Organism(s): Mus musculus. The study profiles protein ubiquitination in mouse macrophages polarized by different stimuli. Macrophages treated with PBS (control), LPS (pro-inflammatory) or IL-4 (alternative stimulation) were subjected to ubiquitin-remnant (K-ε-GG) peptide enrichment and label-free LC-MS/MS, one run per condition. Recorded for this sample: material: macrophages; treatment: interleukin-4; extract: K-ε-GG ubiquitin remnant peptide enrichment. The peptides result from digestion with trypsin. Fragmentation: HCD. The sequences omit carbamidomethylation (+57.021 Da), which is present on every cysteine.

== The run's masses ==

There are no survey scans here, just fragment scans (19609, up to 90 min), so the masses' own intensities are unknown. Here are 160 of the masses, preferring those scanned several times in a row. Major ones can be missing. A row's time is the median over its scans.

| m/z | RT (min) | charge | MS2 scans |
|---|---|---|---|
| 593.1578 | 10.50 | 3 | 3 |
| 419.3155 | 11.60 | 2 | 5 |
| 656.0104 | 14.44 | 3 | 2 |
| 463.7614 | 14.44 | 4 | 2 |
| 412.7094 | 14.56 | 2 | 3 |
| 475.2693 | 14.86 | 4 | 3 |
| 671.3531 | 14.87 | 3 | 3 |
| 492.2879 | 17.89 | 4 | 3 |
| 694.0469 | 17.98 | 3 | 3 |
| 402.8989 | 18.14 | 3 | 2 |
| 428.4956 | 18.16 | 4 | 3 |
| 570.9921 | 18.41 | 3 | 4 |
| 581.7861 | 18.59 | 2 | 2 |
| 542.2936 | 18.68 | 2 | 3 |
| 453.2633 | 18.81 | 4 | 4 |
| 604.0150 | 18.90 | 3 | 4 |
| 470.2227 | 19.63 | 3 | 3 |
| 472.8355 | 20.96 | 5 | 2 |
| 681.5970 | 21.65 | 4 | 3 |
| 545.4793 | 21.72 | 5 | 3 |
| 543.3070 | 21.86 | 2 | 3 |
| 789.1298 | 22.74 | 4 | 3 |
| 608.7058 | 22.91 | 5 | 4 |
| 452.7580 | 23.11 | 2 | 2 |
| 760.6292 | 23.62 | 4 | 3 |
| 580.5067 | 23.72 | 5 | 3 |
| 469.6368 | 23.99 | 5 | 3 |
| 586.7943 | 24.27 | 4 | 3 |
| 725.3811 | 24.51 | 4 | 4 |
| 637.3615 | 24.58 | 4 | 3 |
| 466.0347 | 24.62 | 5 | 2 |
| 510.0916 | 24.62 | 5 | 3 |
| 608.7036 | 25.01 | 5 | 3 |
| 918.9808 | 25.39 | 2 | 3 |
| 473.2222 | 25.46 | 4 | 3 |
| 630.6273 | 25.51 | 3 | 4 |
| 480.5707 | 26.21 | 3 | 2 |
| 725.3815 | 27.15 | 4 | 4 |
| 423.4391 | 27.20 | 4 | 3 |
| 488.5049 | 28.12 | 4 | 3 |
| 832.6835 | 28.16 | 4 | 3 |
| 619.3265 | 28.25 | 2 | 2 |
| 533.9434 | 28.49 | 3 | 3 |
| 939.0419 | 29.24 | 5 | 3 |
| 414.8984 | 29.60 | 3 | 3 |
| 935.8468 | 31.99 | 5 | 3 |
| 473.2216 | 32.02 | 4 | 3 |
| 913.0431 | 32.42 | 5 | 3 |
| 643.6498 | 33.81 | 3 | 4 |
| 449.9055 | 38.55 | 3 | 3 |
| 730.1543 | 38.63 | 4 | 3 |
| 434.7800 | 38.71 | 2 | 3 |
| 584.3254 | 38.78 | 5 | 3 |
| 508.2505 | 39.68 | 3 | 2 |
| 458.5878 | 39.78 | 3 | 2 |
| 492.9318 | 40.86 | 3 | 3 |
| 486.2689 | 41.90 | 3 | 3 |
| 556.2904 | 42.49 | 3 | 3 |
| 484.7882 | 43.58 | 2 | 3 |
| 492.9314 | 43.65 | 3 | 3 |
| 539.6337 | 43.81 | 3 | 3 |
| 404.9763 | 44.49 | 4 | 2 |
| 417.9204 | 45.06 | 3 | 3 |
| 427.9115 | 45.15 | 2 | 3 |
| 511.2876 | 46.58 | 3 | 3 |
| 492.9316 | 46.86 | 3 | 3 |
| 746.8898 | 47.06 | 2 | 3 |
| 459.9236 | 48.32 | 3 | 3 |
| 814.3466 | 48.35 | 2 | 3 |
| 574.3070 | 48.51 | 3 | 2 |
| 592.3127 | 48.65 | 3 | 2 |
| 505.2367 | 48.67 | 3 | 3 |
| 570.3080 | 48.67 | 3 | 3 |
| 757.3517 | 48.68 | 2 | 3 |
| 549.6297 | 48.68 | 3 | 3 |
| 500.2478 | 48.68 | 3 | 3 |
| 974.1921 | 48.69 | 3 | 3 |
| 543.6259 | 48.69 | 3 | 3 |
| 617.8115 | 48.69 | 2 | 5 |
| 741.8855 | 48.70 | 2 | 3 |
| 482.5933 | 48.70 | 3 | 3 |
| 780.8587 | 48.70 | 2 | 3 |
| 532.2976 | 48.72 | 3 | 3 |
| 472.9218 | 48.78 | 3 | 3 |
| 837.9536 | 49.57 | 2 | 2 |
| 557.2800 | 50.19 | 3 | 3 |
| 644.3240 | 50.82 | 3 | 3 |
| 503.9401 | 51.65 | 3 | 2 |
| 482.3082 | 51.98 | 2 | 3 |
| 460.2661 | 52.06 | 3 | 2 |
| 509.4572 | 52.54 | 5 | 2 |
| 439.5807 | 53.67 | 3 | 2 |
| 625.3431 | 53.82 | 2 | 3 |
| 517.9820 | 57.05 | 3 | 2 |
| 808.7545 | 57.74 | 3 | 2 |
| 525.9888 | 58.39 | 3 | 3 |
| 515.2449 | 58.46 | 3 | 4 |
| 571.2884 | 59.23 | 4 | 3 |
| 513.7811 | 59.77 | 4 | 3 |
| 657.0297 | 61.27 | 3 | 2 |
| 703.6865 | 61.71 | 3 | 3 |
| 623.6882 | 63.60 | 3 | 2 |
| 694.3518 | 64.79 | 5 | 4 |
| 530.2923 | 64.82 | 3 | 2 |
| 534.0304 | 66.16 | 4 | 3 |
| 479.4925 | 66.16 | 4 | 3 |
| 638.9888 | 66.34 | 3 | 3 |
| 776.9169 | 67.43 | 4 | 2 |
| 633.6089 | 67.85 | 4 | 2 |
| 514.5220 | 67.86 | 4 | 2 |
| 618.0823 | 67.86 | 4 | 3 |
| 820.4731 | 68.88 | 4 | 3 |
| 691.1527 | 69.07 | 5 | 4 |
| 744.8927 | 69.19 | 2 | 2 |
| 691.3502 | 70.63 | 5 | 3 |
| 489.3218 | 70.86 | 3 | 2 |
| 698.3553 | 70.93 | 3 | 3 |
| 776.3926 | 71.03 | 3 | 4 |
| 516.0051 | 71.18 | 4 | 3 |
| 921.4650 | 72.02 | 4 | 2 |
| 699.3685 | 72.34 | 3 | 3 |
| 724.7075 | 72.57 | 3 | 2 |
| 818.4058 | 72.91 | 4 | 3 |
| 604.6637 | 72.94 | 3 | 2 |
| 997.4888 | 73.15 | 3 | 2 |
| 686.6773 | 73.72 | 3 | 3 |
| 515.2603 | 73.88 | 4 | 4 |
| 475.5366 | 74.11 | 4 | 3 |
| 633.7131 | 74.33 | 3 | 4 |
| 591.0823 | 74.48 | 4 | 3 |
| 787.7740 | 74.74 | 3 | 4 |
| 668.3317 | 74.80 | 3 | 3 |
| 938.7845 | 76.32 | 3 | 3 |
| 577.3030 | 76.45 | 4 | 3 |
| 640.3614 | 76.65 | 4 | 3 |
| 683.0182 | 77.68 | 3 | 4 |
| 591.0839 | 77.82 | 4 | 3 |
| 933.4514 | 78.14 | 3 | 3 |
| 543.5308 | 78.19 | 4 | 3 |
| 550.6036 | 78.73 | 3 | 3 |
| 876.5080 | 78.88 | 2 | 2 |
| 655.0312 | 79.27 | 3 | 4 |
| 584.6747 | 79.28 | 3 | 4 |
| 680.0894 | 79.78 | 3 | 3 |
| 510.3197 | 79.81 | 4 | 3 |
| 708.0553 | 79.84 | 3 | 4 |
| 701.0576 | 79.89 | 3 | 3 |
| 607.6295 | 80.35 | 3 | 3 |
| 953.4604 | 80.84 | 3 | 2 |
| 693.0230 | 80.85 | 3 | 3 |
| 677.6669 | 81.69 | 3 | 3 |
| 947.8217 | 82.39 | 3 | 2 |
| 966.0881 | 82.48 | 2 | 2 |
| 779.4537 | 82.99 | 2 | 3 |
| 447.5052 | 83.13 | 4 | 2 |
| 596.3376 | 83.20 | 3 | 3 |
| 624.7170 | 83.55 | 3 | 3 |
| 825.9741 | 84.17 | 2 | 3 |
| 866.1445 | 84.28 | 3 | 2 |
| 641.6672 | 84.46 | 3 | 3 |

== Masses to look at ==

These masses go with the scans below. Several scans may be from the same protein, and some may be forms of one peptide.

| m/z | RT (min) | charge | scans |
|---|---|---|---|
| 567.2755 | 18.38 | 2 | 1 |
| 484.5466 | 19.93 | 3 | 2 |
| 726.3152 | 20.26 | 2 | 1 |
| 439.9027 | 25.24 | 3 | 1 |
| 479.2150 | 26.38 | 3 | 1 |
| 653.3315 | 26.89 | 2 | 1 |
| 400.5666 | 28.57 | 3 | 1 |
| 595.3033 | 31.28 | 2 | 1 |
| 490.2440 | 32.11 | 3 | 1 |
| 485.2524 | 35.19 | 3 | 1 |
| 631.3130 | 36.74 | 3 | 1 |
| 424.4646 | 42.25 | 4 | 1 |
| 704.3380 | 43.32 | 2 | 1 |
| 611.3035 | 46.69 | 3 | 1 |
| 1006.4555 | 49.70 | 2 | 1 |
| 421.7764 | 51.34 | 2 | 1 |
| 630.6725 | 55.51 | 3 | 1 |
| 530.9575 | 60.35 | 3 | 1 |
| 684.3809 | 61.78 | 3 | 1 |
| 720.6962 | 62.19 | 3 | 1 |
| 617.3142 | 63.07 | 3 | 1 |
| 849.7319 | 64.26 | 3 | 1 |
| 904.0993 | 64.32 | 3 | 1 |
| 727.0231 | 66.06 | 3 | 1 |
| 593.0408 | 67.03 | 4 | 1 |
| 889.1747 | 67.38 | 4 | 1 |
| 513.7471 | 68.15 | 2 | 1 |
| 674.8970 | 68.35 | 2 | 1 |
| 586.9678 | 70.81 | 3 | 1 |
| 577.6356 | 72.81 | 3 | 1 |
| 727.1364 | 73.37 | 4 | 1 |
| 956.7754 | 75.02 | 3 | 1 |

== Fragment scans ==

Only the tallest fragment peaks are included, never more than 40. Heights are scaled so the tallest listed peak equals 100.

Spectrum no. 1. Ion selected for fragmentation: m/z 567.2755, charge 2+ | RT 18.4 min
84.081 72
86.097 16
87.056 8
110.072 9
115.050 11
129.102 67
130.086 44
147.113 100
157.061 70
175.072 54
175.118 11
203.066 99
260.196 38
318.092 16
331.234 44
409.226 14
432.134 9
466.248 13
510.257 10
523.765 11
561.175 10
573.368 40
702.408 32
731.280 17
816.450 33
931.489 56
Assignment: SDDNEK(+114.04)ALK - almost certain
Interpreted peaks:
- 147.11: y1+
- 203.07: b2+
- 84.08: immonium K-NH3
- 129.10: y1-H2O+
- 931.49: y7+
- 175.07: a2+
- 130.09: y1-NH3+
- 331.23: y3+
- 573.37: y4+
- 260.20: y2+
- 816.45: y6+
- 702.41: y5+
- 318.09: b3+
- 86.10: immonium L/I
- 466.25: y7++
- 523.77: y8++
- 561.18: b5+
- 432.13: b4+
- 87.06: immonium N

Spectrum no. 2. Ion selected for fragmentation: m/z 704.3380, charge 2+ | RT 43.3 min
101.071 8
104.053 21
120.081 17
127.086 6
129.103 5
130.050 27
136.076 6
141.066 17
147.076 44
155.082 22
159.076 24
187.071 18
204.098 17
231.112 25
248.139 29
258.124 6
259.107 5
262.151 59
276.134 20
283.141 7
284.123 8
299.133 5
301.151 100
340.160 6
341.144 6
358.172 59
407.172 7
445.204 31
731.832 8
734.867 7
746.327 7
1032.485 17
Assignment: QFMNK(+114.04)SLSGPGQ - almost certain
Interpreted peaks:
- 301.15: y3+
- 358.17: y4+
- 147.08: y1+
- 445.20: y5+
- 248.14: a2+
- 130.05: y1-NH3+
- 155.08: GP internal
- 104.05: immonium M
- 276.13: b2+
- 187.07: y2-NH3+
- 204.10: y2+
- 120.08: immonium F
- 1032.49: b8-H2O+
- 101.07: a1+
- 284.12: y3-NH3+
- 746.33: b5-NH3+
- 283.14: y3-H2O+
- 407.17: b3+
- 127.09: GP-CO internal
- 258.12: b2-H2O+
- 340.16: y4-H2O+
- 341.14: y4-NH3+
- 299.13: SGPG internal
- 259.11: b2-NH3+

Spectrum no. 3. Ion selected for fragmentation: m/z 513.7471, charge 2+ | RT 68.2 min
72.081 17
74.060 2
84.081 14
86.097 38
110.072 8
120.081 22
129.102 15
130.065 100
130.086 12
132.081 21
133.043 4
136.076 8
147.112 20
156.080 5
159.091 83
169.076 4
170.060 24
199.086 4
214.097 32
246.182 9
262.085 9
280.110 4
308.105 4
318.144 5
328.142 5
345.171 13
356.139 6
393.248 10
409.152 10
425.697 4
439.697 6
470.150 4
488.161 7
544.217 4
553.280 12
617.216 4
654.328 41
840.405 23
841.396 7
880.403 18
Assignment: WWTCFVK - almost certain
Interpreted peaks:
- 159.09: immonium W
- 654.33: y5+
- 840.41: y6+
- 120.08: immonium F
- 147.11: y1+
- 72.08: immonium V
- 129.10: y1-H2O+
- 84.08: immonium K-NH3
- 345.17: a2+
- 553.28: y4+
- 130.09: y1-NH3+
- 393.25: y3+
- 409.15: TCF internal
- 246.18: y2+
- 262.09: TC internal
- 280.11: CF-CO internal
- 133.04: immonium C(cam)
- 308.11: CF internal
- 74.06: immonium T

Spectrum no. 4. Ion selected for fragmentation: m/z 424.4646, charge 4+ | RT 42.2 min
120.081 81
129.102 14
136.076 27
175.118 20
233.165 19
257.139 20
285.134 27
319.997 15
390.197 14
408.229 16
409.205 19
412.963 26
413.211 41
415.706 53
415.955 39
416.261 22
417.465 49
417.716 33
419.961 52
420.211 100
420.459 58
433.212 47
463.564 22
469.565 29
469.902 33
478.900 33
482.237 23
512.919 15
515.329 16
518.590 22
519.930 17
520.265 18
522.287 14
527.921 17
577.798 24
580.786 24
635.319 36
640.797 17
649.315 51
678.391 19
Assignment: unknown

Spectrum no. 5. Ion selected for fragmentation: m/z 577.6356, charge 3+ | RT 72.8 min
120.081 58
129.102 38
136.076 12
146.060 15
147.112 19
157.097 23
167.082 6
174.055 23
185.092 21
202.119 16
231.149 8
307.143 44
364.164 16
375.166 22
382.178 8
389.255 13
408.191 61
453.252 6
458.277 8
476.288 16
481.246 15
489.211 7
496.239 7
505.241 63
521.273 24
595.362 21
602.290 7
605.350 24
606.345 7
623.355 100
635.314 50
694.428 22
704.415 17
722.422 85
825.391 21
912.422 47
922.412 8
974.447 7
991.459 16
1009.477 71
Assignment: KLFSFVPSW(+3.99)NLTCK - highly likely
Interpreted peaks:
- 623.36: b5+
- 722.42: b6+
- 1009.48: y8+
- 505.24: y8++
- 408.19: y3+
- 120.08: immonium F
- 635.31: y5+
- 912.42: y7+
- 307.14: y2+
- 129.10: y1-H2O+
- 605.35: b5-H2O+
- 521.27: y4+
- 157.10: PS-CO internal
- 694.43: a6+
- 375.17: PSW(+3.99) internal
- 595.36: a5+
- 185.09: PS internal
- 825.39: y6+
- 147.11: y1+
- 704.42: b6-H2O+
- 991.46: y8-H2O+
- 364.16: FSF-H2O internal
- 476.29: b4+
- 481.25: FSFV internal
- 389.26: b3+
- 458.28: b4-H2O+
- 382.18: FSF internal
- 602.29: PSW(+3.99)NL internal
- 496.24: y8-H2O++
- 489.21: PSW(+3.99)N internal
- 167.08: PS-H2O internal

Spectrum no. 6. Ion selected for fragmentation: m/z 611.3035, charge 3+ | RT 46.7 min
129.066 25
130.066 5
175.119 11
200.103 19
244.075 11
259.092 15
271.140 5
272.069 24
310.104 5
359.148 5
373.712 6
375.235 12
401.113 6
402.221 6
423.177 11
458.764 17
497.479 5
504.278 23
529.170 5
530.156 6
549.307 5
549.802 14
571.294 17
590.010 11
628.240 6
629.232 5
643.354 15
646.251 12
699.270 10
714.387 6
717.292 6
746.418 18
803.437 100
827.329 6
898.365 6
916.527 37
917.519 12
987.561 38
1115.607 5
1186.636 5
Assignment: QCEEVAQALGK(+114.04)ESLR - almost certain
Interpreted peaks:
- 803.44: y6+
- 987.56: y8+
- 916.53: y7+
- 272.07: b2-NH3+
- 504.28: y4+
- 200.10: AQ internal
- 746.42: y5+
- 458.76: y7++
- 259.09: EE internal
- 549.80: y9-NH3++
- 375.24: y3+
- 646.25: b5+
- 175.12: y1+
- 699.27: b6-H2O+
- 402.22: y6++
- 628.24: b5-H2O+
- 530.16: b4-NH3+
- 401.11: b3-NH3+
- 373.71: y5++
- 717.29: b6+
- 898.37: b8-H2O+
- 827.33: b7-H2O+
- 529.17: b4-H2O+
- 1186.64: y10+
- 549.31: y9-H2O++
- 629.23: b5-NH3+
- 1115.61: y9+
- 271.14: AQA internal

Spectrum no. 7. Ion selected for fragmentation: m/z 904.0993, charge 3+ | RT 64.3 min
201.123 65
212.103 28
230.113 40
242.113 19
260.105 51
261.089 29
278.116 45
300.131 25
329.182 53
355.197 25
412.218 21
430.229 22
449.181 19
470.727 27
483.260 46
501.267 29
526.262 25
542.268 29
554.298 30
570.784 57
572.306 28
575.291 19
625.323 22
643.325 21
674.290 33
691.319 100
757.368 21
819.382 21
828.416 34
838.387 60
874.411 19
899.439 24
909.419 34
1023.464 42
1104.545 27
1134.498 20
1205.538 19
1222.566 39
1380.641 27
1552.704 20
Assignment: TVQTAAANAASTAATSAAQNAFK(+114.04)GNQM - almost certain
Interpreted peaks:
- 691.32: y5+
- 201.12: b2+
- 838.39: y6+
- 329.18: b3+
- 260.11: y2-H2O+
- 483.26: b5-H2O+
- 278.12: y2+
- 1023.46: y8+
- 230.11: QT internal
- 1222.57: y10+
- 828.42: b9+
- 909.42: y7+
- 674.29: y5-NH3+
- 554.30: b6-H2O+
- 261.09: y2-NH3+
- 542.27: K(+114.04)GNQ internal
- 501.27: b5+
- 572.31: b6+
- 212.10: QT-H2O internal
- 1380.64: y12+
- 300.13: GNQ internal
- 430.23: b4+
- 625.32: b7-H2O+
- 412.22: b4-H2O+
- 1552.70: y14+
- 1134.50: y9-NH3+
- 575.29: NAFK(+114.04) internal
- 449.18: y4+
- 1205.54: y10-NH3+

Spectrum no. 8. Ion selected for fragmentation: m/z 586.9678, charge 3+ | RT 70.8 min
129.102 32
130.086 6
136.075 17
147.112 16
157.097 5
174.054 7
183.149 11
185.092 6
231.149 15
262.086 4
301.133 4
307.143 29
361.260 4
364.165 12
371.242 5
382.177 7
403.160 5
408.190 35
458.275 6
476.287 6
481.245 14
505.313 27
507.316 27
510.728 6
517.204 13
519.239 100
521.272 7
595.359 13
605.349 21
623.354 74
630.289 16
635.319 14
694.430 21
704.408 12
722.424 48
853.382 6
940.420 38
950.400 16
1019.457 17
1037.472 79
Against scan 5, this peptide measures about 28.00 Da heavier. Shared peaks include scan 5's b4+, b5+, b6+, y1+, y2+, y3+, y4+ and y5+. Shifted by that mass, divided by the ion's charge: that scan's y6+ to 853.38, y7+ to 940.42, y8+ to 1037.47, y8++ to 519.24.
Assignment: KLFSFVPSW(+31.99)NLTCK - highly likely
Interpreted peaks:
- 519.24: y8++
- 1037.47: y8+
- 623.35: b5+
- 722.42: b6+
- 940.42: y7+
- 408.19: y3+
- 129.10: y1-H2O+
- 307.14: y2+
- 694.43: a6+
- 605.35: b5-H2O+
- 1019.46: y8-H2O+
- 630.29: PSW(+31.99)NL internal
- 147.11: y1+
- 635.32: y5+
- 481.25: FSFV internal
- 595.36: a5+
- 517.20: PSW(+31.99)N internal
- 364.17: FSF-H2O internal
- 704.41: b6-H2O+
- 382.18: FSF internal
- 521.27: y4+
- 185.09: PS internal
- 510.73: y8-NH3++
- 476.29: b4+
- 130.09: y1-NH3+
- 853.38: y6+
- 458.28: b4-H2O+
- 403.16: PSW(+31.99) internal
- 157.10: PS-CO internal
- 371.24: b3-H2O+
- 361.26: a3+
- 262.09: TC internal

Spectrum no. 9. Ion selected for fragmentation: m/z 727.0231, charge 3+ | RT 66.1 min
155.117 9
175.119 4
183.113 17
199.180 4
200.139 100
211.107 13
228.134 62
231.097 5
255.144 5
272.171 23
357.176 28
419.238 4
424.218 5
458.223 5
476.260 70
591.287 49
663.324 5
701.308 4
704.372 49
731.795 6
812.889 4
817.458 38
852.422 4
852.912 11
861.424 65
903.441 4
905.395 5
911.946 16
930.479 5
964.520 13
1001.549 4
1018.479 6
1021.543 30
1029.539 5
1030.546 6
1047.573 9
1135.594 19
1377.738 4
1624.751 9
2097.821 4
Assignment: NLETPSCK(+114.04)NGFLLDGFPR - almost certain
Interpreted peaks:
- 200.14: a2+
- 476.26: y4+
- 861.42: y14++
- 228.13: b2+
- 704.37: y6+
- 591.29: y5+
- 817.46: y7+
- 1021.54: y9+
- 357.18: b3+
- 272.17: y2+
- 1135.59: y10+
- 911.95: y15++
- 211.11: b2-NH3+
- 964.52: y8+
- 852.91: y14-NH3++
- 458.22: b4+
- 255.14: y2-NH3+
- 231.10: ET internal
- 175.12: y1+
- 903.44: y15-NH3++
- 812.89: y13++
- 1377.74: y11+
- 419.24: y3+

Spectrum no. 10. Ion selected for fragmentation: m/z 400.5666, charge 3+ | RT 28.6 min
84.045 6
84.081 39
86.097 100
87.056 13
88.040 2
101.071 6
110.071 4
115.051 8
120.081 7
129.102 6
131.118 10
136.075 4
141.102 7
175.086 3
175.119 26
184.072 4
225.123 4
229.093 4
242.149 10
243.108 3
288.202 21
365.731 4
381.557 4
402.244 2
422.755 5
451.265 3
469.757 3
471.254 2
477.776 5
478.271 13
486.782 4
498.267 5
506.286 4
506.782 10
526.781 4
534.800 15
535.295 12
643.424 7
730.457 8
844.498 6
Assignment: IQNNSK(+114.04)LLR - almost certain
Interpreted peaks:
- 86.10: immonium L/I
- 175.12: y1+
- 288.20: y2+
- 534.80: y8-H2O++
- 87.06: immonium N
- 535.30: y8-NH3++
- 242.15: b2+
- 730.46: y5+
- 643.42: y4+
- 101.07: immonium Q
- 844.50: y6+
- 84.05: immonium Q-NH3
- 422.76: y6++
- 225.12: b2-NH3+
- 229.09: NN internal
- 365.73: y5++
- 243.11: QN internal

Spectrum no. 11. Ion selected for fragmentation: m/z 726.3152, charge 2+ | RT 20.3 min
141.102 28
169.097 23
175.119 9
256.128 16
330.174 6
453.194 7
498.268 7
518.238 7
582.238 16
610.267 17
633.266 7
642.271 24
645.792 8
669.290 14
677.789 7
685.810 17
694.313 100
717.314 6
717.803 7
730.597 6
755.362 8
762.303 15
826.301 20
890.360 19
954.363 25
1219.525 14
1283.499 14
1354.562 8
Assignment: PASK(+114.04)QEDEMM(+15.99)R - about even or PASK(+114.04)QEDEM(+15.99)MR - about even
The doubt is over which residue is modified.
Interpreted peaks, assuming the first:
- 694.31: precursor-CH4SO++
- 141.10: a2+
- 954.36: y7+
- 642.27: y9++
- 169.10: b2+
- 826.30: y6+
- 890.36: y7-CH4SO+
- 610.27: y9-CH4SO++
- 582.24: y4+
- 256.13: b3+
- 762.30: y6-CH4SO+
- 175.12: y1+
- 645.79: y10-CH4SO++
- 1354.56: y10+
- 755.36: b6+
- 453.19: y3+
- 518.24: y4-CH4SO+
- 717.80: precursor-NH3++
- 677.79: y10++
- 498.27: b4+
- 633.27: y9-H2O++
- 717.31: precursor-H2O++
- 330.17: SK(+114.04) internal

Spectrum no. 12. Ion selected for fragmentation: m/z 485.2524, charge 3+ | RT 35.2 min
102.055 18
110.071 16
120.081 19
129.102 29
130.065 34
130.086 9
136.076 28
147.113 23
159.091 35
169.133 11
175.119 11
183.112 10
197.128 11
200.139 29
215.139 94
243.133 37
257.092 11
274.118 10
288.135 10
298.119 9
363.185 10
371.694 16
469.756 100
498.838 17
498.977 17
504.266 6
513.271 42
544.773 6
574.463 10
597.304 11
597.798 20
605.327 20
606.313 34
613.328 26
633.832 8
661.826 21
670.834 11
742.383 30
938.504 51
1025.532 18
Assignment: LEWSPVHK(+114.04)SEK - almost certain
Interpreted peaks:
- 469.76: y7++
- 215.14: a2+
- 938.50: y7+
- 513.27: y8++
- 243.13: b2+
- 159.09: immonium W
- 606.31: y9++
- 742.38: y5+
- 129.10: y1-H2O+
- 147.11: y1+
- 661.83: y10-H2O++
- 605.33: y4+
- 597.80: y9-NH3++
- 1025.53: y8+
- 102.06: immonium E
- 371.69: y5++
- 110.07: immonium H
- 670.83: y10++
- 597.30: y9-H2O++
- 169.13: PV-CO internal
- 197.13: PV internal
- 274.12: WS internal
- 363.19: y3+
- 130.09: y1-NH3+
- 504.27: y8-H2O++

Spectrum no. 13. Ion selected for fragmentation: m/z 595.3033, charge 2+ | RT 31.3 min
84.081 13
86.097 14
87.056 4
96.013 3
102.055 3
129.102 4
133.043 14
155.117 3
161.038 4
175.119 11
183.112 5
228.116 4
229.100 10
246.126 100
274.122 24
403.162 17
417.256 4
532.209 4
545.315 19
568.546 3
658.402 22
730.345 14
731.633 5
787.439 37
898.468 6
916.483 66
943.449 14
Assignment: CLEELQK(+114.04)R - almost certain
Interpreted peaks:
- 246.13: a2+
- 916.48: y6+
- 787.44: y5+
- 274.12: b2+
- 658.40: y4+
- 545.32: y3+
- 403.16: b3+
- 133.04: a1+
- 86.10: immonium L/I
- 175.12: y1+
- 898.47: y6-H2O+
- 532.21: b4+
- 417.26: y2+
- 102.06: immonium E

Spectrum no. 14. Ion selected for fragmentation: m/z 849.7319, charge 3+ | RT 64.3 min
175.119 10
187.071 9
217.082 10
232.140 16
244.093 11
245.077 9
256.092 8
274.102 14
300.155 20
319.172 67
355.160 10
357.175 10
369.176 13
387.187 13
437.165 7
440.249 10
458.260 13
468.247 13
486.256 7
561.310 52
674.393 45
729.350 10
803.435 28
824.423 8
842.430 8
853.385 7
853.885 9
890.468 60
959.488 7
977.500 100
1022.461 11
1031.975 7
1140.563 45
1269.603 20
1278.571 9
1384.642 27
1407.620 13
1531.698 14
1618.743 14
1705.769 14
Assignment: LGESVQDLSSFDEYSSELK(+114.04)SGR - almost certain
Interpreted peaks:
- 977.50: y8+
- 319.17: y3+
- 890.47: y7+
- 561.31: y4+
- 674.39: y5+
- 1140.56: y9+
- 803.44: y6+
- 1384.64: y11+
- 1269.60: y10+
- 300.16: b3+
- 232.14: y2+
- 274.10: GES internal
- 1705.77: y14+
- 1531.70: y12+
- 1618.74: y13+
- 468.25: b5-H2O+
- 458.26: a5+
- 1407.62: b13+
- 387.19: b4+
- 369.18: b4-H2O+
- 1022.46: y17-H2O++
- 244.09: QD internal
- 175.12: y1+
- 217.08: ES internal
- 357.18: QDL internal
- 187.07: GE internal
- 245.08: DE internal
- 1278.57: b12+
- 853.89: y14++ isotope
- 256.09: GES-H2O internal
- 842.43: b8+
- 853.39: y14++
- 437.17: SSFD internal
- 959.49: y8-H2O+
- 486.26: b5+

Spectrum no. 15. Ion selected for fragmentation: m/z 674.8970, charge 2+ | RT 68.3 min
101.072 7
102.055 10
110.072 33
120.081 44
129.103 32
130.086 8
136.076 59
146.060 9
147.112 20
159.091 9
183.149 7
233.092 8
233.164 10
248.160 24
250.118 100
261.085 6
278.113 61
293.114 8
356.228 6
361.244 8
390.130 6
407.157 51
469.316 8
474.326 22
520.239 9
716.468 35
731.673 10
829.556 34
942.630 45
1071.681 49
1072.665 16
Assignment: NYELLK(+114.04)ILTK - almost certain
Interpreted peaks:
- 250.12: a2+
- 278.11: b2+
- 136.08: immonium Y
- 407.16: b3+
- 1071.68: y8+
- 942.63: y7+
- 716.47: y5+
- 829.56: y6+
- 129.10: y1-H2O+
- 248.16: y2+
- 474.33: y4+
- 147.11: y1+
- 102.06: immonium E
- 520.24: b4+
- 293.11: YE internal
- 469.32: LLK(+114.04) internal
- 361.24: y3+
- 130.09: y1-NH3+
- 390.13: b3-NH3+
- 261.09: b2-NH3+
- 356.23: LK(+114.04) internal

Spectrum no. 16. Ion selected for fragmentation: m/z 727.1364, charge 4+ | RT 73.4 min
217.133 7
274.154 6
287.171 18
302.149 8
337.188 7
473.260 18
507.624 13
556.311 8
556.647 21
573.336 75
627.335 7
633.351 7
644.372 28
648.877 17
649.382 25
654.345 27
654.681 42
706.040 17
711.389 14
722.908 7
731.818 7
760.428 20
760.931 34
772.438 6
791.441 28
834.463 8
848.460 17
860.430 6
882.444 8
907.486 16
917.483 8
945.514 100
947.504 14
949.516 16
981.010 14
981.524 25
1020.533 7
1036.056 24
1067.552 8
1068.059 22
Assignment: KLAVNM(+15.99)VPFPRLHFFM(+15.99)PGFAPLTSR - highly likely
Interpreted peaks:
- 945.51: y9+
- 573.34: y5+
- 654.68: b16+++ isotope
- 760.93: b13++ isotope
- 644.37: y6+
- 791.44: y7+
- 654.35: b16+++
- 760.43: b13++
- 287.17: y5++
- 473.26: y9++
- 848.46: y8+
- 981.01: b16++
- 302.15: PGF internal
- 1067.55: y18++
- 556.31: b14+++
- 337.19: b6++
- 1020.53: b17-H2O++
- 772.44: b7+

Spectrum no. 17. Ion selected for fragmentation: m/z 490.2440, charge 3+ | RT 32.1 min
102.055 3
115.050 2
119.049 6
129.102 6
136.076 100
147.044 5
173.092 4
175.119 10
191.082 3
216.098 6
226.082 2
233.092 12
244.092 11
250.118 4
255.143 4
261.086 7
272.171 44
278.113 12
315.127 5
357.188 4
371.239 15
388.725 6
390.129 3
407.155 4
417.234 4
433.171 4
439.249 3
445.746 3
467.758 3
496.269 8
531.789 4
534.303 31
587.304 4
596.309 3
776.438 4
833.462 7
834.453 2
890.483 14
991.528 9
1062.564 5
Assignment: YNEATGGK(+114.04)YVPR - almost certain
Interpreted peaks:
- 136.08: immonium Y
- 272.17: y2+
- 534.30: y4+
- 371.24: y3+
- 890.48: y7+
- 278.11: b2+
- 244.09: NE internal
- 175.12: y1+
- 991.53: y8+
- 496.27: y8++
- 261.09: b2-NH3+
- 833.46: y6+
- 216.10: TGG internal
- 388.73: y5++
- 315.13: NEA internal
- 1062.56: y9+
- 357.19: GGK(+114.04) internal
- 531.79: y9++
- 255.14: y2-NH3+
- 417.23: y6++
- 173.09: AT internal
- 407.16: b3+
- 250.12: a2+
- 776.44: y5+
- 587.30: y10-H2O++
- 596.31: y10++
- 445.75: y7++
- 390.13: b3-NH3+
- 102.06: immonium E
- 115.05: GG internal
- 226.08: NE-H2O internal

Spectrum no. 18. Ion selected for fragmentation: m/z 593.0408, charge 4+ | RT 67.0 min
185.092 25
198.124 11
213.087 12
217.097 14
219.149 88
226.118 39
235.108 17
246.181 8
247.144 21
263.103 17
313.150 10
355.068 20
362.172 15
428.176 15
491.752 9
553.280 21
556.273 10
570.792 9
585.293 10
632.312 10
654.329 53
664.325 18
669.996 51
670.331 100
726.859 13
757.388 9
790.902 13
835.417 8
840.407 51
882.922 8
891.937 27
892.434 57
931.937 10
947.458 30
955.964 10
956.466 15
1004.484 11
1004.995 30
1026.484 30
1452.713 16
Relative to scan 3, the neutral mass is about 1342.65 Da heavier. Shared peaks include scan 3's y2+, y4+, y5+ and y6+.
Assignment: VFDPQSDKPSK(+114.04)WWTCFVK - almost certain
Interpreted peaks:
- 670.33: y15+++ isotope
- 219.15: a2+
- 892.43: y13++ isotope
- 654.33: y5+
- 670.00: y15+++
- 840.41: y6+
- 226.12: PQ internal
- 1026.48: y7+
- 947.46: y14-NH3++
- 891.94: y13++
- 185.09: PS internal
- 553.28: y4+
- 247.14: b2+
- 235.11: FD-CO internal
- 263.10: FD internal
- 1452.71: y10+
- 362.17: b3+
- 956.47: y14++ isotope
- 428.18: DPQS internal
- 726.86: y10++
- 790.90: y11++
- 213.09: DP internal
- 198.12: PQ-CO internal
- 1004.48: y15++
- 556.27: PQSDK internal
- 955.96: y14++
- 313.15: PQS internal
- 246.18: y2+
- 882.92: y13-H2O++

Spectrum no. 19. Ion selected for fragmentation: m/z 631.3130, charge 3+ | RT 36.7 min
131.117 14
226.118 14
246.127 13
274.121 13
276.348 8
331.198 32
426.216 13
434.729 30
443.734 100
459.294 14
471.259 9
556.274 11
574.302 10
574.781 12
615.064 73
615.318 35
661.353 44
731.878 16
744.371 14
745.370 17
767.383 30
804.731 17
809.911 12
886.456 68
Assignment: LCEK(+114.04)VFDPQSDKPSK - highly likely
Interpreted peaks:
- 443.73: y8++
- 886.46: y8+
- 661.35: y6+
- 615.32: y11-H2O++
- 331.20: y3+
- 434.73: y8-H2O++
- 744.37: b5+
- 459.29: y4+
- 226.12: PQ internal
- 274.12: b2+
- 246.13: a2+
- 809.91: y13++
- 574.78: y10++
- 556.27: PQSDK internal
- 471.26: EK(+114.04)V internal

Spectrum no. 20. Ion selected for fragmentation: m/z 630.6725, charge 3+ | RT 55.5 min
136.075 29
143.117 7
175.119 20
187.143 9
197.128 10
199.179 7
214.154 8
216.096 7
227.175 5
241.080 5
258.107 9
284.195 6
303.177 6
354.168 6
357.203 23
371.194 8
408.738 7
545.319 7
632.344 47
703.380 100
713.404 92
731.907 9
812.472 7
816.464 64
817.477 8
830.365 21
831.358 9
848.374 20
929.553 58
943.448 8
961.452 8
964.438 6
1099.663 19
Assignment: QLEEYQGILLASK(+114.04)QR - almost certain
Interpreted peaks:
- 703.38: y5+
- 816.46: y6+
- 929.55: y7+
- 632.34: y4+
- 136.08: immonium Y
- 830.37: b7-H2O+
- 848.37: b7+
- 175.12: y1+
- 1099.66: y9+
- 831.36: b7-NH3+
- 214.15: a2+
- 371.19: b3+
- 943.45: b8-H2O+
- 961.45: b8+
- 199.18: IL-CO internal
- 545.32: y3+
- 408.74: y6++
- 303.18: y2+
- 284.20: GIL internal
- 354.17: b3-NH3+
- 227.18: IL internal

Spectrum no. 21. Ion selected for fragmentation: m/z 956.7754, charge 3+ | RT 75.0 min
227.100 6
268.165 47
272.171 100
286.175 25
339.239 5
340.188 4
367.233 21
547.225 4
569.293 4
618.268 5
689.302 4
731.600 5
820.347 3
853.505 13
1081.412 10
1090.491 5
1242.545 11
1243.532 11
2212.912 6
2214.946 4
Assignment: ALTVPELTQQMFDAK(+114.04)NM(+15.99)MAACDPR - more likely than not or ALTVPELTQQMFDAK(+114.04)NMM(+15.99)AACDPR - less likely
The doubt is over which residue is modified.
Interpreted peaks, assuming the first:
- 272.17: y2+
- 268.17: b3-H2O+
- 286.18: b3+
- 367.23: b4-H2O+
- 1242.55: y20++
- 1081.41: y9+
- 227.10: PE internal
- 618.27: y5+
- 1090.49: b18++
- 340.19: PEL internal
- 569.29: PELTQ internal
- 689.30: y6+
- 547.23: y4+
- 820.35: y7+

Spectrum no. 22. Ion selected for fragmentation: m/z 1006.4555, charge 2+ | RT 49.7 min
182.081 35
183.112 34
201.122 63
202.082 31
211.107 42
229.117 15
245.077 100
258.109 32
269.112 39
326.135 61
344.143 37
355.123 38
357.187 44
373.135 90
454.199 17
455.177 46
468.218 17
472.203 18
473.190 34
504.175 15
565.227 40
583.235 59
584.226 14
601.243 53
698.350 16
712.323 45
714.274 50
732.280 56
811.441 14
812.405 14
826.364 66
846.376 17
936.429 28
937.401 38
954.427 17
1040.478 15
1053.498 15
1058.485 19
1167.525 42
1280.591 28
Assignment: EVDEQMLNVQNK(+114.04)NSSY - almost certain
Interpreted peaks:
- 245.08: DE internal
- 373.14: DEQ internal
- 826.36: y6+
- 201.12: a2+
- 326.14: b3-H2O+
- 583.24: b5-H2O+
- 732.28: b6+
- 601.24: b5+
- 714.27: b6-H2O+
- 455.18: b4-H2O+
- 712.32: y5+
- 357.19: NK(+114.04) internal
- 211.11: b2-H2O+
- 1167.53: y9+
- 269.11: y2+
- 937.40: y7-NH3+
- 355.12: DEQ-H2O internal
- 344.14: b3+
- 182.08: y1+
- 473.19: b4+
- 258.11: EQ internal
- 202.08: NS internal
- 936.43: y7-H2O+
- 1058.49: b9+
- 472.20: VDEQ internal
- 954.43: y7+
- 504.18: DEQM internal
- 229.12: b2+
- 1053.50: y8+
- 1040.48: b9-H2O+
- 584.23: b5-NH3+

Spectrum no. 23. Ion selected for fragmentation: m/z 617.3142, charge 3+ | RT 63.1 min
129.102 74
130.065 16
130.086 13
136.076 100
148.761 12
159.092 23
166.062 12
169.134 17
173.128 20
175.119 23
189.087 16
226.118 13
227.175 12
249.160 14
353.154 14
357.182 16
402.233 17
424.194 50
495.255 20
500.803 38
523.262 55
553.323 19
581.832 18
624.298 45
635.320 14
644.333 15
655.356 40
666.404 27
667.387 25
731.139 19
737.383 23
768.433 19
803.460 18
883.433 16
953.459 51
Assignment: NK(+114.04)AVQLESELENFSK - almost certain
Interpreted peaks:
- 129.10: y1-H2O+
- 953.46: y8+
- 624.30: y5+
- 655.36: b5+
- 737.38: y6+
- 495.26: y4+
- 768.43: b6+
- 357.18: b2+
- 130.09: y1-NH3+

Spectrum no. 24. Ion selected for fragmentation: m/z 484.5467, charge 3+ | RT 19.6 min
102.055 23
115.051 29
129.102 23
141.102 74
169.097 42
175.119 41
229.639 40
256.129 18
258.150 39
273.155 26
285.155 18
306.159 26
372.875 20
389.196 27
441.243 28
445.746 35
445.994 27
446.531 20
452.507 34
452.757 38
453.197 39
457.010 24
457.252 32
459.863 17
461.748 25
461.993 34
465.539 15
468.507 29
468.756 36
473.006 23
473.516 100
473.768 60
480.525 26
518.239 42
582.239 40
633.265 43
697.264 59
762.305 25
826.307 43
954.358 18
Assignment: PASK(+114.04)QEDEM(+15.99)MR - highly likely or PASK(+114.04)QEDEMM(+15.99)R - less likely
The doubt is over which residue is modified.
Interpreted peaks, assuming the first:
- 141.10: a2+
- 697.26: y5+
- 633.27: y9-H2O++
- 826.31: y6+
- 169.10: b2+
- 518.24: y4-CH4SO+
- 175.12: y1+
- 582.24: y4+
- 453.20: y3+
- 389.20: y3-CH4SO+
- 306.16: y2+
- 762.31: y6-CH4SO+
- 102.06: immonium E
- 256.13: b3+
- 954.36: y7+

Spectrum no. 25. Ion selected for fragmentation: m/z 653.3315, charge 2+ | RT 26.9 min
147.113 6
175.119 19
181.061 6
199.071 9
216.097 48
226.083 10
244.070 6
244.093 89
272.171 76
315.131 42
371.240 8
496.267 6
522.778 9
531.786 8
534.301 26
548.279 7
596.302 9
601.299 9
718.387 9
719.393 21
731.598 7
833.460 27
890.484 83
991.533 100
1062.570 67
Relative to scan 17, the neutral mass is about 163.06 Da lighter. Recurring here: that scan's y4+, y6+, y7+, y8+, y8++, y9+, y9++ and y10++. Shifted by that mass: that scan's b3+ to 244.09 (b2+ here).
Assignment: NEATGGK(+114.04)YVPR - almost certain
Interpreted peaks:
- 991.53: y8+
- 244.09: b2+
- 890.48: y7+
- 272.17: y2+
- 1062.57: y9+
- 216.10: a2+
- 315.13: b3+
- 833.46: y6+
- 534.30: y4+
- 175.12: y1+
- 226.08: b2-H2O+
- 596.30: y10++
- 522.78: y9-H2O++
- 531.79: y9++
- 371.24: y3+
- 496.27: y8++

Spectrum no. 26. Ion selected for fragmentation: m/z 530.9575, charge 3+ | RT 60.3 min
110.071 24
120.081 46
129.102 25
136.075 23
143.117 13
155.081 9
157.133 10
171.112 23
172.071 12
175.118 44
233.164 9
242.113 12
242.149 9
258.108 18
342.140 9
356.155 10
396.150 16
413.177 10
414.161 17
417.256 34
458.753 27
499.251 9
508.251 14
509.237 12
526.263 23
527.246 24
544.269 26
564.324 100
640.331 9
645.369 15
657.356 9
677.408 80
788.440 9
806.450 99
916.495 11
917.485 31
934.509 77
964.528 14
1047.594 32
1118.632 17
Assignment: IGNSTAIQELFK(+114.04)R - almost certain
Interpreted peaks:
- 564.32: y3+
- 806.45: y5+
- 677.41: y4+
- 934.51: y6+
- 120.08: immonium F
- 175.12: y1+
- 417.26: y2+
- 1047.59: y7+
- 917.49: y6-NH3+
- 458.75: y6-H2O++
- 544.27: b6+
- 527.25: b6-NH3+
- 171.11: b2+
- 526.26: b6-H2O+
- 258.11: QE internal
- 1118.63: y8+
- 143.12: a2+
- 172.07: GN internal
- 916.50: y6-H2O+
- 788.44: y5-H2O+
- 640.33: b7-NH3+
- 242.15: IQ internal
- 657.36: b7+

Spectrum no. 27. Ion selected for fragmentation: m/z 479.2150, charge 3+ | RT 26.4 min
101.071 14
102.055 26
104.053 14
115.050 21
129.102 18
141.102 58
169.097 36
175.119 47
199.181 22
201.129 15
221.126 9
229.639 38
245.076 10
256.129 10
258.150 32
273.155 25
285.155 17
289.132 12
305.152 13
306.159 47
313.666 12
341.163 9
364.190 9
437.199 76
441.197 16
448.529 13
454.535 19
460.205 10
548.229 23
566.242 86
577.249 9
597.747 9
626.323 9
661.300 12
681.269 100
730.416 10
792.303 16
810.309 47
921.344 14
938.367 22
Relative to scan 24, the neutral mass is about 16.00 Da lighter. The peaks in common include that scan's b2+, b3+, y1+ and y2+. Moved by the same mass: that scan's y3+ to 437.20, y4+ to 566.24, y5+ to 681.27, y6+ to 810.31, y7+ to 938.37.
Assignment: PASK(+114.04)QEDEMMR - almost certain
Interpreted peaks:
- 681.27: y5+
- 566.24: y4+
- 437.20: y3+
- 141.10: a2+
- 810.31: y6+
- 175.12: y1+
- 306.16: y2+
- 169.10: b2+
- 102.06: immonium E
- 548.23: y4-H2O+
- 938.37: y7+
- 792.30: y6-H2O+
- 101.07: immonium Q
- 921.34: y7-NH3+
- 104.05: immonium M
- 305.15: b5-NH3++
- 313.67: b5++
- 289.13: y2-NH3+
- 256.13: b3+
- 245.08: ED internal
- 626.32: b5+

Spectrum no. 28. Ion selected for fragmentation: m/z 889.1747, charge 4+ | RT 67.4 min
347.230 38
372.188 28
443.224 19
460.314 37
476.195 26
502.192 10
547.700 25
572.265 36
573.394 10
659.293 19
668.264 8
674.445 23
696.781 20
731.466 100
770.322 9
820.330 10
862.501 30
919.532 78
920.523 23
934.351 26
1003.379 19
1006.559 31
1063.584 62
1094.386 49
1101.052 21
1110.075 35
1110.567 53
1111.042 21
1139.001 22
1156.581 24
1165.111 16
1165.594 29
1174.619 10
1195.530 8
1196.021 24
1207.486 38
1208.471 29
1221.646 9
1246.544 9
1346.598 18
Assignment: K(+114.04)EAESCDCLQGFQLTHSLGGGTGSGMGTLLISK - almost certain
Interpreted peaks:
- 731.47: y7+
- 919.53: y9+
- 1063.58: y11+
- 1110.57: y23++ isotope
- 1094.39: b8+
- 347.23: y3+
- 1207.49: b9+
- 460.31: y4+
- 572.27: b4+
- 1110.08: y23++
- 1006.56: y10+
- 862.50: y8+
- 1165.59: y24-NH3++
- 372.19: b2+
- 934.35: b7+
- 547.70: b8++
- 674.45: y6+
- 1101.05: y23-H2O++
- 696.78: b11++
- 659.29: b5+
- 443.22: b3+
- 1346.60: b25++
- 1165.11: y24-H2O++
- 573.39: y5+
- 770.32: b12++
- 1221.65: y13+
- 668.26: b10++
- 1195.53: b21++

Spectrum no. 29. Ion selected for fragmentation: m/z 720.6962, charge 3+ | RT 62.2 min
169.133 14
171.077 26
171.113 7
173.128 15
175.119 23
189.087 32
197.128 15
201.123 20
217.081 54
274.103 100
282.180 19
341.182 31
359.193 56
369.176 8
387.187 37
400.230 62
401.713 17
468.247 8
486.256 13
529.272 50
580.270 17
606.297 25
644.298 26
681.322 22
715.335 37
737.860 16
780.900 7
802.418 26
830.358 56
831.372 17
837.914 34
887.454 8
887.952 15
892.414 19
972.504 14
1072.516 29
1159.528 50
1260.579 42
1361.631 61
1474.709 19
Assignment: TDGLVSLLTTSK(+114.04)DADEPQR - almost certain
Interpreted peaks:
- 274.10: b3+
- 400.23: y3+
- 1361.63: y11+
- 830.36: y7+
- 359.19: a4+
- 217.08: b2+
- 1159.53: y9+
- 529.27: y4+
- 1260.58: y10+
- 387.19: b4+
- 715.34: y6+
- 837.91: y14++
- 189.09: a2+
- 644.30: y5+
- 175.12: y1+
- 681.32: y11++
- 201.12: SL internal
- 1474.71: y12+
- 580.27: y9++
- 737.86: y12++
- 173.13: SL-CO internal
- 887.95: y15++ isotope
- 972.50: y17++
- 486.26: b5+
- 468.25: b5-H2O+
- 887.45: y15++
- 369.18: b4-H2O+
- 171.11: GL internal

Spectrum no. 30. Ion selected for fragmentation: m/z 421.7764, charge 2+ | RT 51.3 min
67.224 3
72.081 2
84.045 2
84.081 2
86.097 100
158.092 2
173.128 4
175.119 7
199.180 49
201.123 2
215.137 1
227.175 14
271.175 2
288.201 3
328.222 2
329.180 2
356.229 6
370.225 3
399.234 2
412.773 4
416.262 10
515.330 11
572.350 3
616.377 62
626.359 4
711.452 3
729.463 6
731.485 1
Assignment: LLTVQLR - highly likely
Interpreted peaks:
- 86.10: immonium L/I
- 616.38: y5+
- 199.18: a2+
- 227.18: b2+
- 515.33: y4+
- 416.26: y3+
- 175.12: y1+
- 729.46: y6+
- 356.23: y6-H2O++
- 173.13: TV-CO internal
- 412.77: precursor-H2O++
- 288.20: y2+
- 711.45: y6-H2O+
- 328.22: b3+
- 329.18: TVQ internal
- 399.23: y3-NH3+
- 201.12: TV internal
- 84.05: immonium Q-NH3
- 72.08: immonium V
- 271.18: y2-NH3+
- 158.09: y1-NH3+
- 215.14: LT internal

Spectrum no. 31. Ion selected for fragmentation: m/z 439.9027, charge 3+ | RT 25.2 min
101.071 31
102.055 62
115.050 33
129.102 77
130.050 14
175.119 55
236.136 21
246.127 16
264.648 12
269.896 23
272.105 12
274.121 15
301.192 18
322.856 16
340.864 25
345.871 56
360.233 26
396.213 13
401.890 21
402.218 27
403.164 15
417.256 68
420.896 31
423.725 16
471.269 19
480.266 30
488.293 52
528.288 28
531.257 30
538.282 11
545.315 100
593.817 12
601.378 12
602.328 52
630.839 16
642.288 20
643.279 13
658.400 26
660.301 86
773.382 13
Against scan 13, the neutral mass is about 128.09 Da heavier. Shared peaks include scan 13's y1+, y2+, y3+ and y4+. Moved by the same mass: scan 13's b2+ to 402.22 (b3+ here), b3+ to 531.26 (b4+ here), b4+ to 660.30 (b5+ here).
Assignment: KCLEELQK(+114.04)R - almost certain
Interpreted peaks:
- 545.32: y3+
- 660.30: b5+
- 417.26: y2+
- 102.06: immonium E
- 175.12: y1+
- 101.07: immonium Q
- 531.26: b4+
- 528.29: y3-NH3+
- 402.22: b3+
- 658.40: y4+
- 642.29: b5-H2O+
- 246.13: CL-CO internal
- 274.12: CL internal
- 403.16: CLE internal
- 773.38: b6+
- 643.28: b5-NH3+
- 272.11: b2-NH3+
- 264.65: y3-NH3++

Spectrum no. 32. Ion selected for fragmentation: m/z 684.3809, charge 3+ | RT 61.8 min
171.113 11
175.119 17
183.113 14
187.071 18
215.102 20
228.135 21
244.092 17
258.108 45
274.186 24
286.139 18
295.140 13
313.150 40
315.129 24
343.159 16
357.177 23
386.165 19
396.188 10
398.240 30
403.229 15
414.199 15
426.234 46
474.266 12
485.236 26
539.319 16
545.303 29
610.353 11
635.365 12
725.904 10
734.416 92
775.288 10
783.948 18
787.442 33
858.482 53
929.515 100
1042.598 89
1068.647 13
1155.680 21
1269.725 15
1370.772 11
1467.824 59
Assignment: GAVDAAVPTNIIAAK(+114.04)AAEVR - almost certain
Interpreted peaks:
- 929.52: y8+
- 734.42: y13++
- 1042.60: y9+
- 1467.82: y13+
- 858.48: y7+
- 426.23: PTNI internal
- 258.11: DAA internal
- 313.15: PTN internal
- 787.44: y6+
- 545.30: y5+
- 485.24: b6+
- 274.19: y2+
- 357.18: AVDA internal
- 1155.68: y10+
- 228.14: b3+
- 215.10: VD internal
- 187.07: DA internal
- 783.95: y14++
- 286.14: AVD internal
- 175.12: y1+
- 539.32: PTNII internal
- 343.16: b4+
- 1269.73: y11+
- 414.20: b5+
- 403.23: y3+
- 295.14: PTN-H2O internal
- 474.27: y4+
- 635.37: y11++
- 610.35: PTNIIA internal
- 171.11: AV internal
- 1370.77: y12+
- 725.90: y13-NH3++
- 396.19: b5-H2O+

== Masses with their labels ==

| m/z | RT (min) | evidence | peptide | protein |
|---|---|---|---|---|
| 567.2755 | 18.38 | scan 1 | SDDNEK(+114.04)ALK | Ak2 |
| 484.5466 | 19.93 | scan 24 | PASK(+114.04)QEDEM(+15.99)MR (site uncertain) | Arpc3 |
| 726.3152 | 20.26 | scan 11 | PASK(+114.04)QEDEMM(+15.99)R (site uncertain) | Arpc3 |
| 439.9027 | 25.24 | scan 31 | KCLEELQK(+114.04)R | Psmb2 |
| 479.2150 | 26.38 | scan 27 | PASK(+114.04)QEDEMMR | Arpc3 |
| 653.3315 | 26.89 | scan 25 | NEATGGK(+114.04)YVPR | Tubb4b (or a close relative) |
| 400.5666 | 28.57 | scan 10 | IQNNSK(+114.04)LLR | Mfn1 |
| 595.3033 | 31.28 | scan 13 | CLEELQK(+114.04)R | Psmb2 |
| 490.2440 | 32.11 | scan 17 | YNEATGGK(+114.04)YVPR | Tubb4b (or a close relative) |
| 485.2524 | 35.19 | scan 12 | LEWSPVHK(+114.04)SEK | Atp6v1h |
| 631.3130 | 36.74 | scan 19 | LCEK(+114.04)VFDPQSDKPSK | Arpc3 |
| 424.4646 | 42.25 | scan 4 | not assigned | - |
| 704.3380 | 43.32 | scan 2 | QFMNK(+114.04)SLSGPGQ | Arpc3 |
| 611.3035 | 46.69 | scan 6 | QCEEVAQALGK(+114.04)ESLR | Galk1 |
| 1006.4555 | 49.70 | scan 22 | EVDEQMLNVQNK(+114.04)NSSY | Tubb4b (or a close relative) |
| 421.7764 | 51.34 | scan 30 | LLTVQLR | Pycard |
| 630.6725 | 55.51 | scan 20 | QLEEYQGILLASK(+114.04)QR | Ssh2 |
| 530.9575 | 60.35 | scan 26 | IGNSTAIQELFK(+114.04)R | Tubb4b (or a close relative) |
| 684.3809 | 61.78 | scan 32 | GAVDAAVPTNIIAAK(+114.04)AAEVR | Atp6v1h |
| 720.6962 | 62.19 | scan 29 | TDGLVSLLTTSK(+114.04)DADEPQR | Galk1 |
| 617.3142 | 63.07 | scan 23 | NK(+114.04)AVQLESELENFSK | Mfn1 |
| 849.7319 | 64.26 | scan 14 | LGESVQDLSSFDEYSSELK(+114.04)SGR | Atp6v1h |
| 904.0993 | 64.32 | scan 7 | TVQTAAANAASTAATSAAQNAFK(+114.04)GNQM | Scamp1 |
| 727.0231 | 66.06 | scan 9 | NLETPSCK(+114.04)NGFLLDGFPR | Ak2 |
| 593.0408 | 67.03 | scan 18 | VFDPQSDKPSK(+114.04)WWTCFVK | Arpc3 |
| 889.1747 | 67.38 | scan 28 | K(+114.04)EAESCDCLQGFQLTHSLGGGTGSGMGTLLISK | Tubb4b (or a close relative) |
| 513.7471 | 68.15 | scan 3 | WWTCFVK | Arpc3 |
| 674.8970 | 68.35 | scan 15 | NYELLK(+114.04)ILTK | Atp6v1h |
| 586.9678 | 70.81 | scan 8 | KLFSFVPSW(+31.99)NLTCK | Pycard |
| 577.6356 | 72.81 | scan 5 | KLFSFVPSW(+3.99)NLTCK | Pycard |
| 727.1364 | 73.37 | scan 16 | KLAVNM(+15.99)VPFPRLHFFM(+15.99)PGFAPLTSR | Tubb4b (or a close relative) |
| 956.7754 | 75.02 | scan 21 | ALTVPELTQQMFDAK(+114.04)NM(+15.99)MAACDPR (site uncertain) | Tubb4b (or a close relative) |

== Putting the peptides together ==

- Scans 1 and 9: 2 peptides of Adenylate kinase 2, mitochondrial (Ak2, Q9WTP6). These scans cover residues 86-103 and 176-184 of its 239 residues.
- Scans 2, 3, 11, 18, 19, 24 and 27: 5 peptides of Actin-related protein 2/3 complex subunit 3 (Arpc3, Q9JM76). These scans cover residues 120-130, 144-165 and 167-178 of its 178 residues.
- Scans 5, 8 and 30: 2 peptides of Apoptosis-associated speck-like protein containing a CARD (Pycard, Q9EPB4). These scans cover residues 27-33 and 159-172 of its 193 residues.
- Scans 6 and 29: 2 peptides of Galactokinase (Galk1, Q9R0N0). These scans cover residues 69-87 and 242-256 of its 392 residues.
- Scans 10 and 23: 2 peptides of Mitofusin-1 (Mfn1, Q811U4). These scans cover residues 708-731 of its 741 residues.
- Scans 12, 14, 15 and 32: 4 peptides of V-type proton ATPase subunit H (Atp6v1h, Q8BVE3). These scans cover residues 8-27, 342-374 and 387-396 of its 483 residues.
- Scans 13 and 31: 2 peptides of Proteasome subunit beta type-2 (Psmb2, Q9R1P3). These scans cover residues 162-170 of its 201 residues.
- Scans 16, 17, 21, 22, 25, 26 and 28: 7 peptides of Tubulin beta-4B chain (Tubb4b, P68372). These scans cover residues 51-62, 122-154, 252-276, 283-306, 325-340 and 368-380 of its 445 residues. Each could also come from a close relative.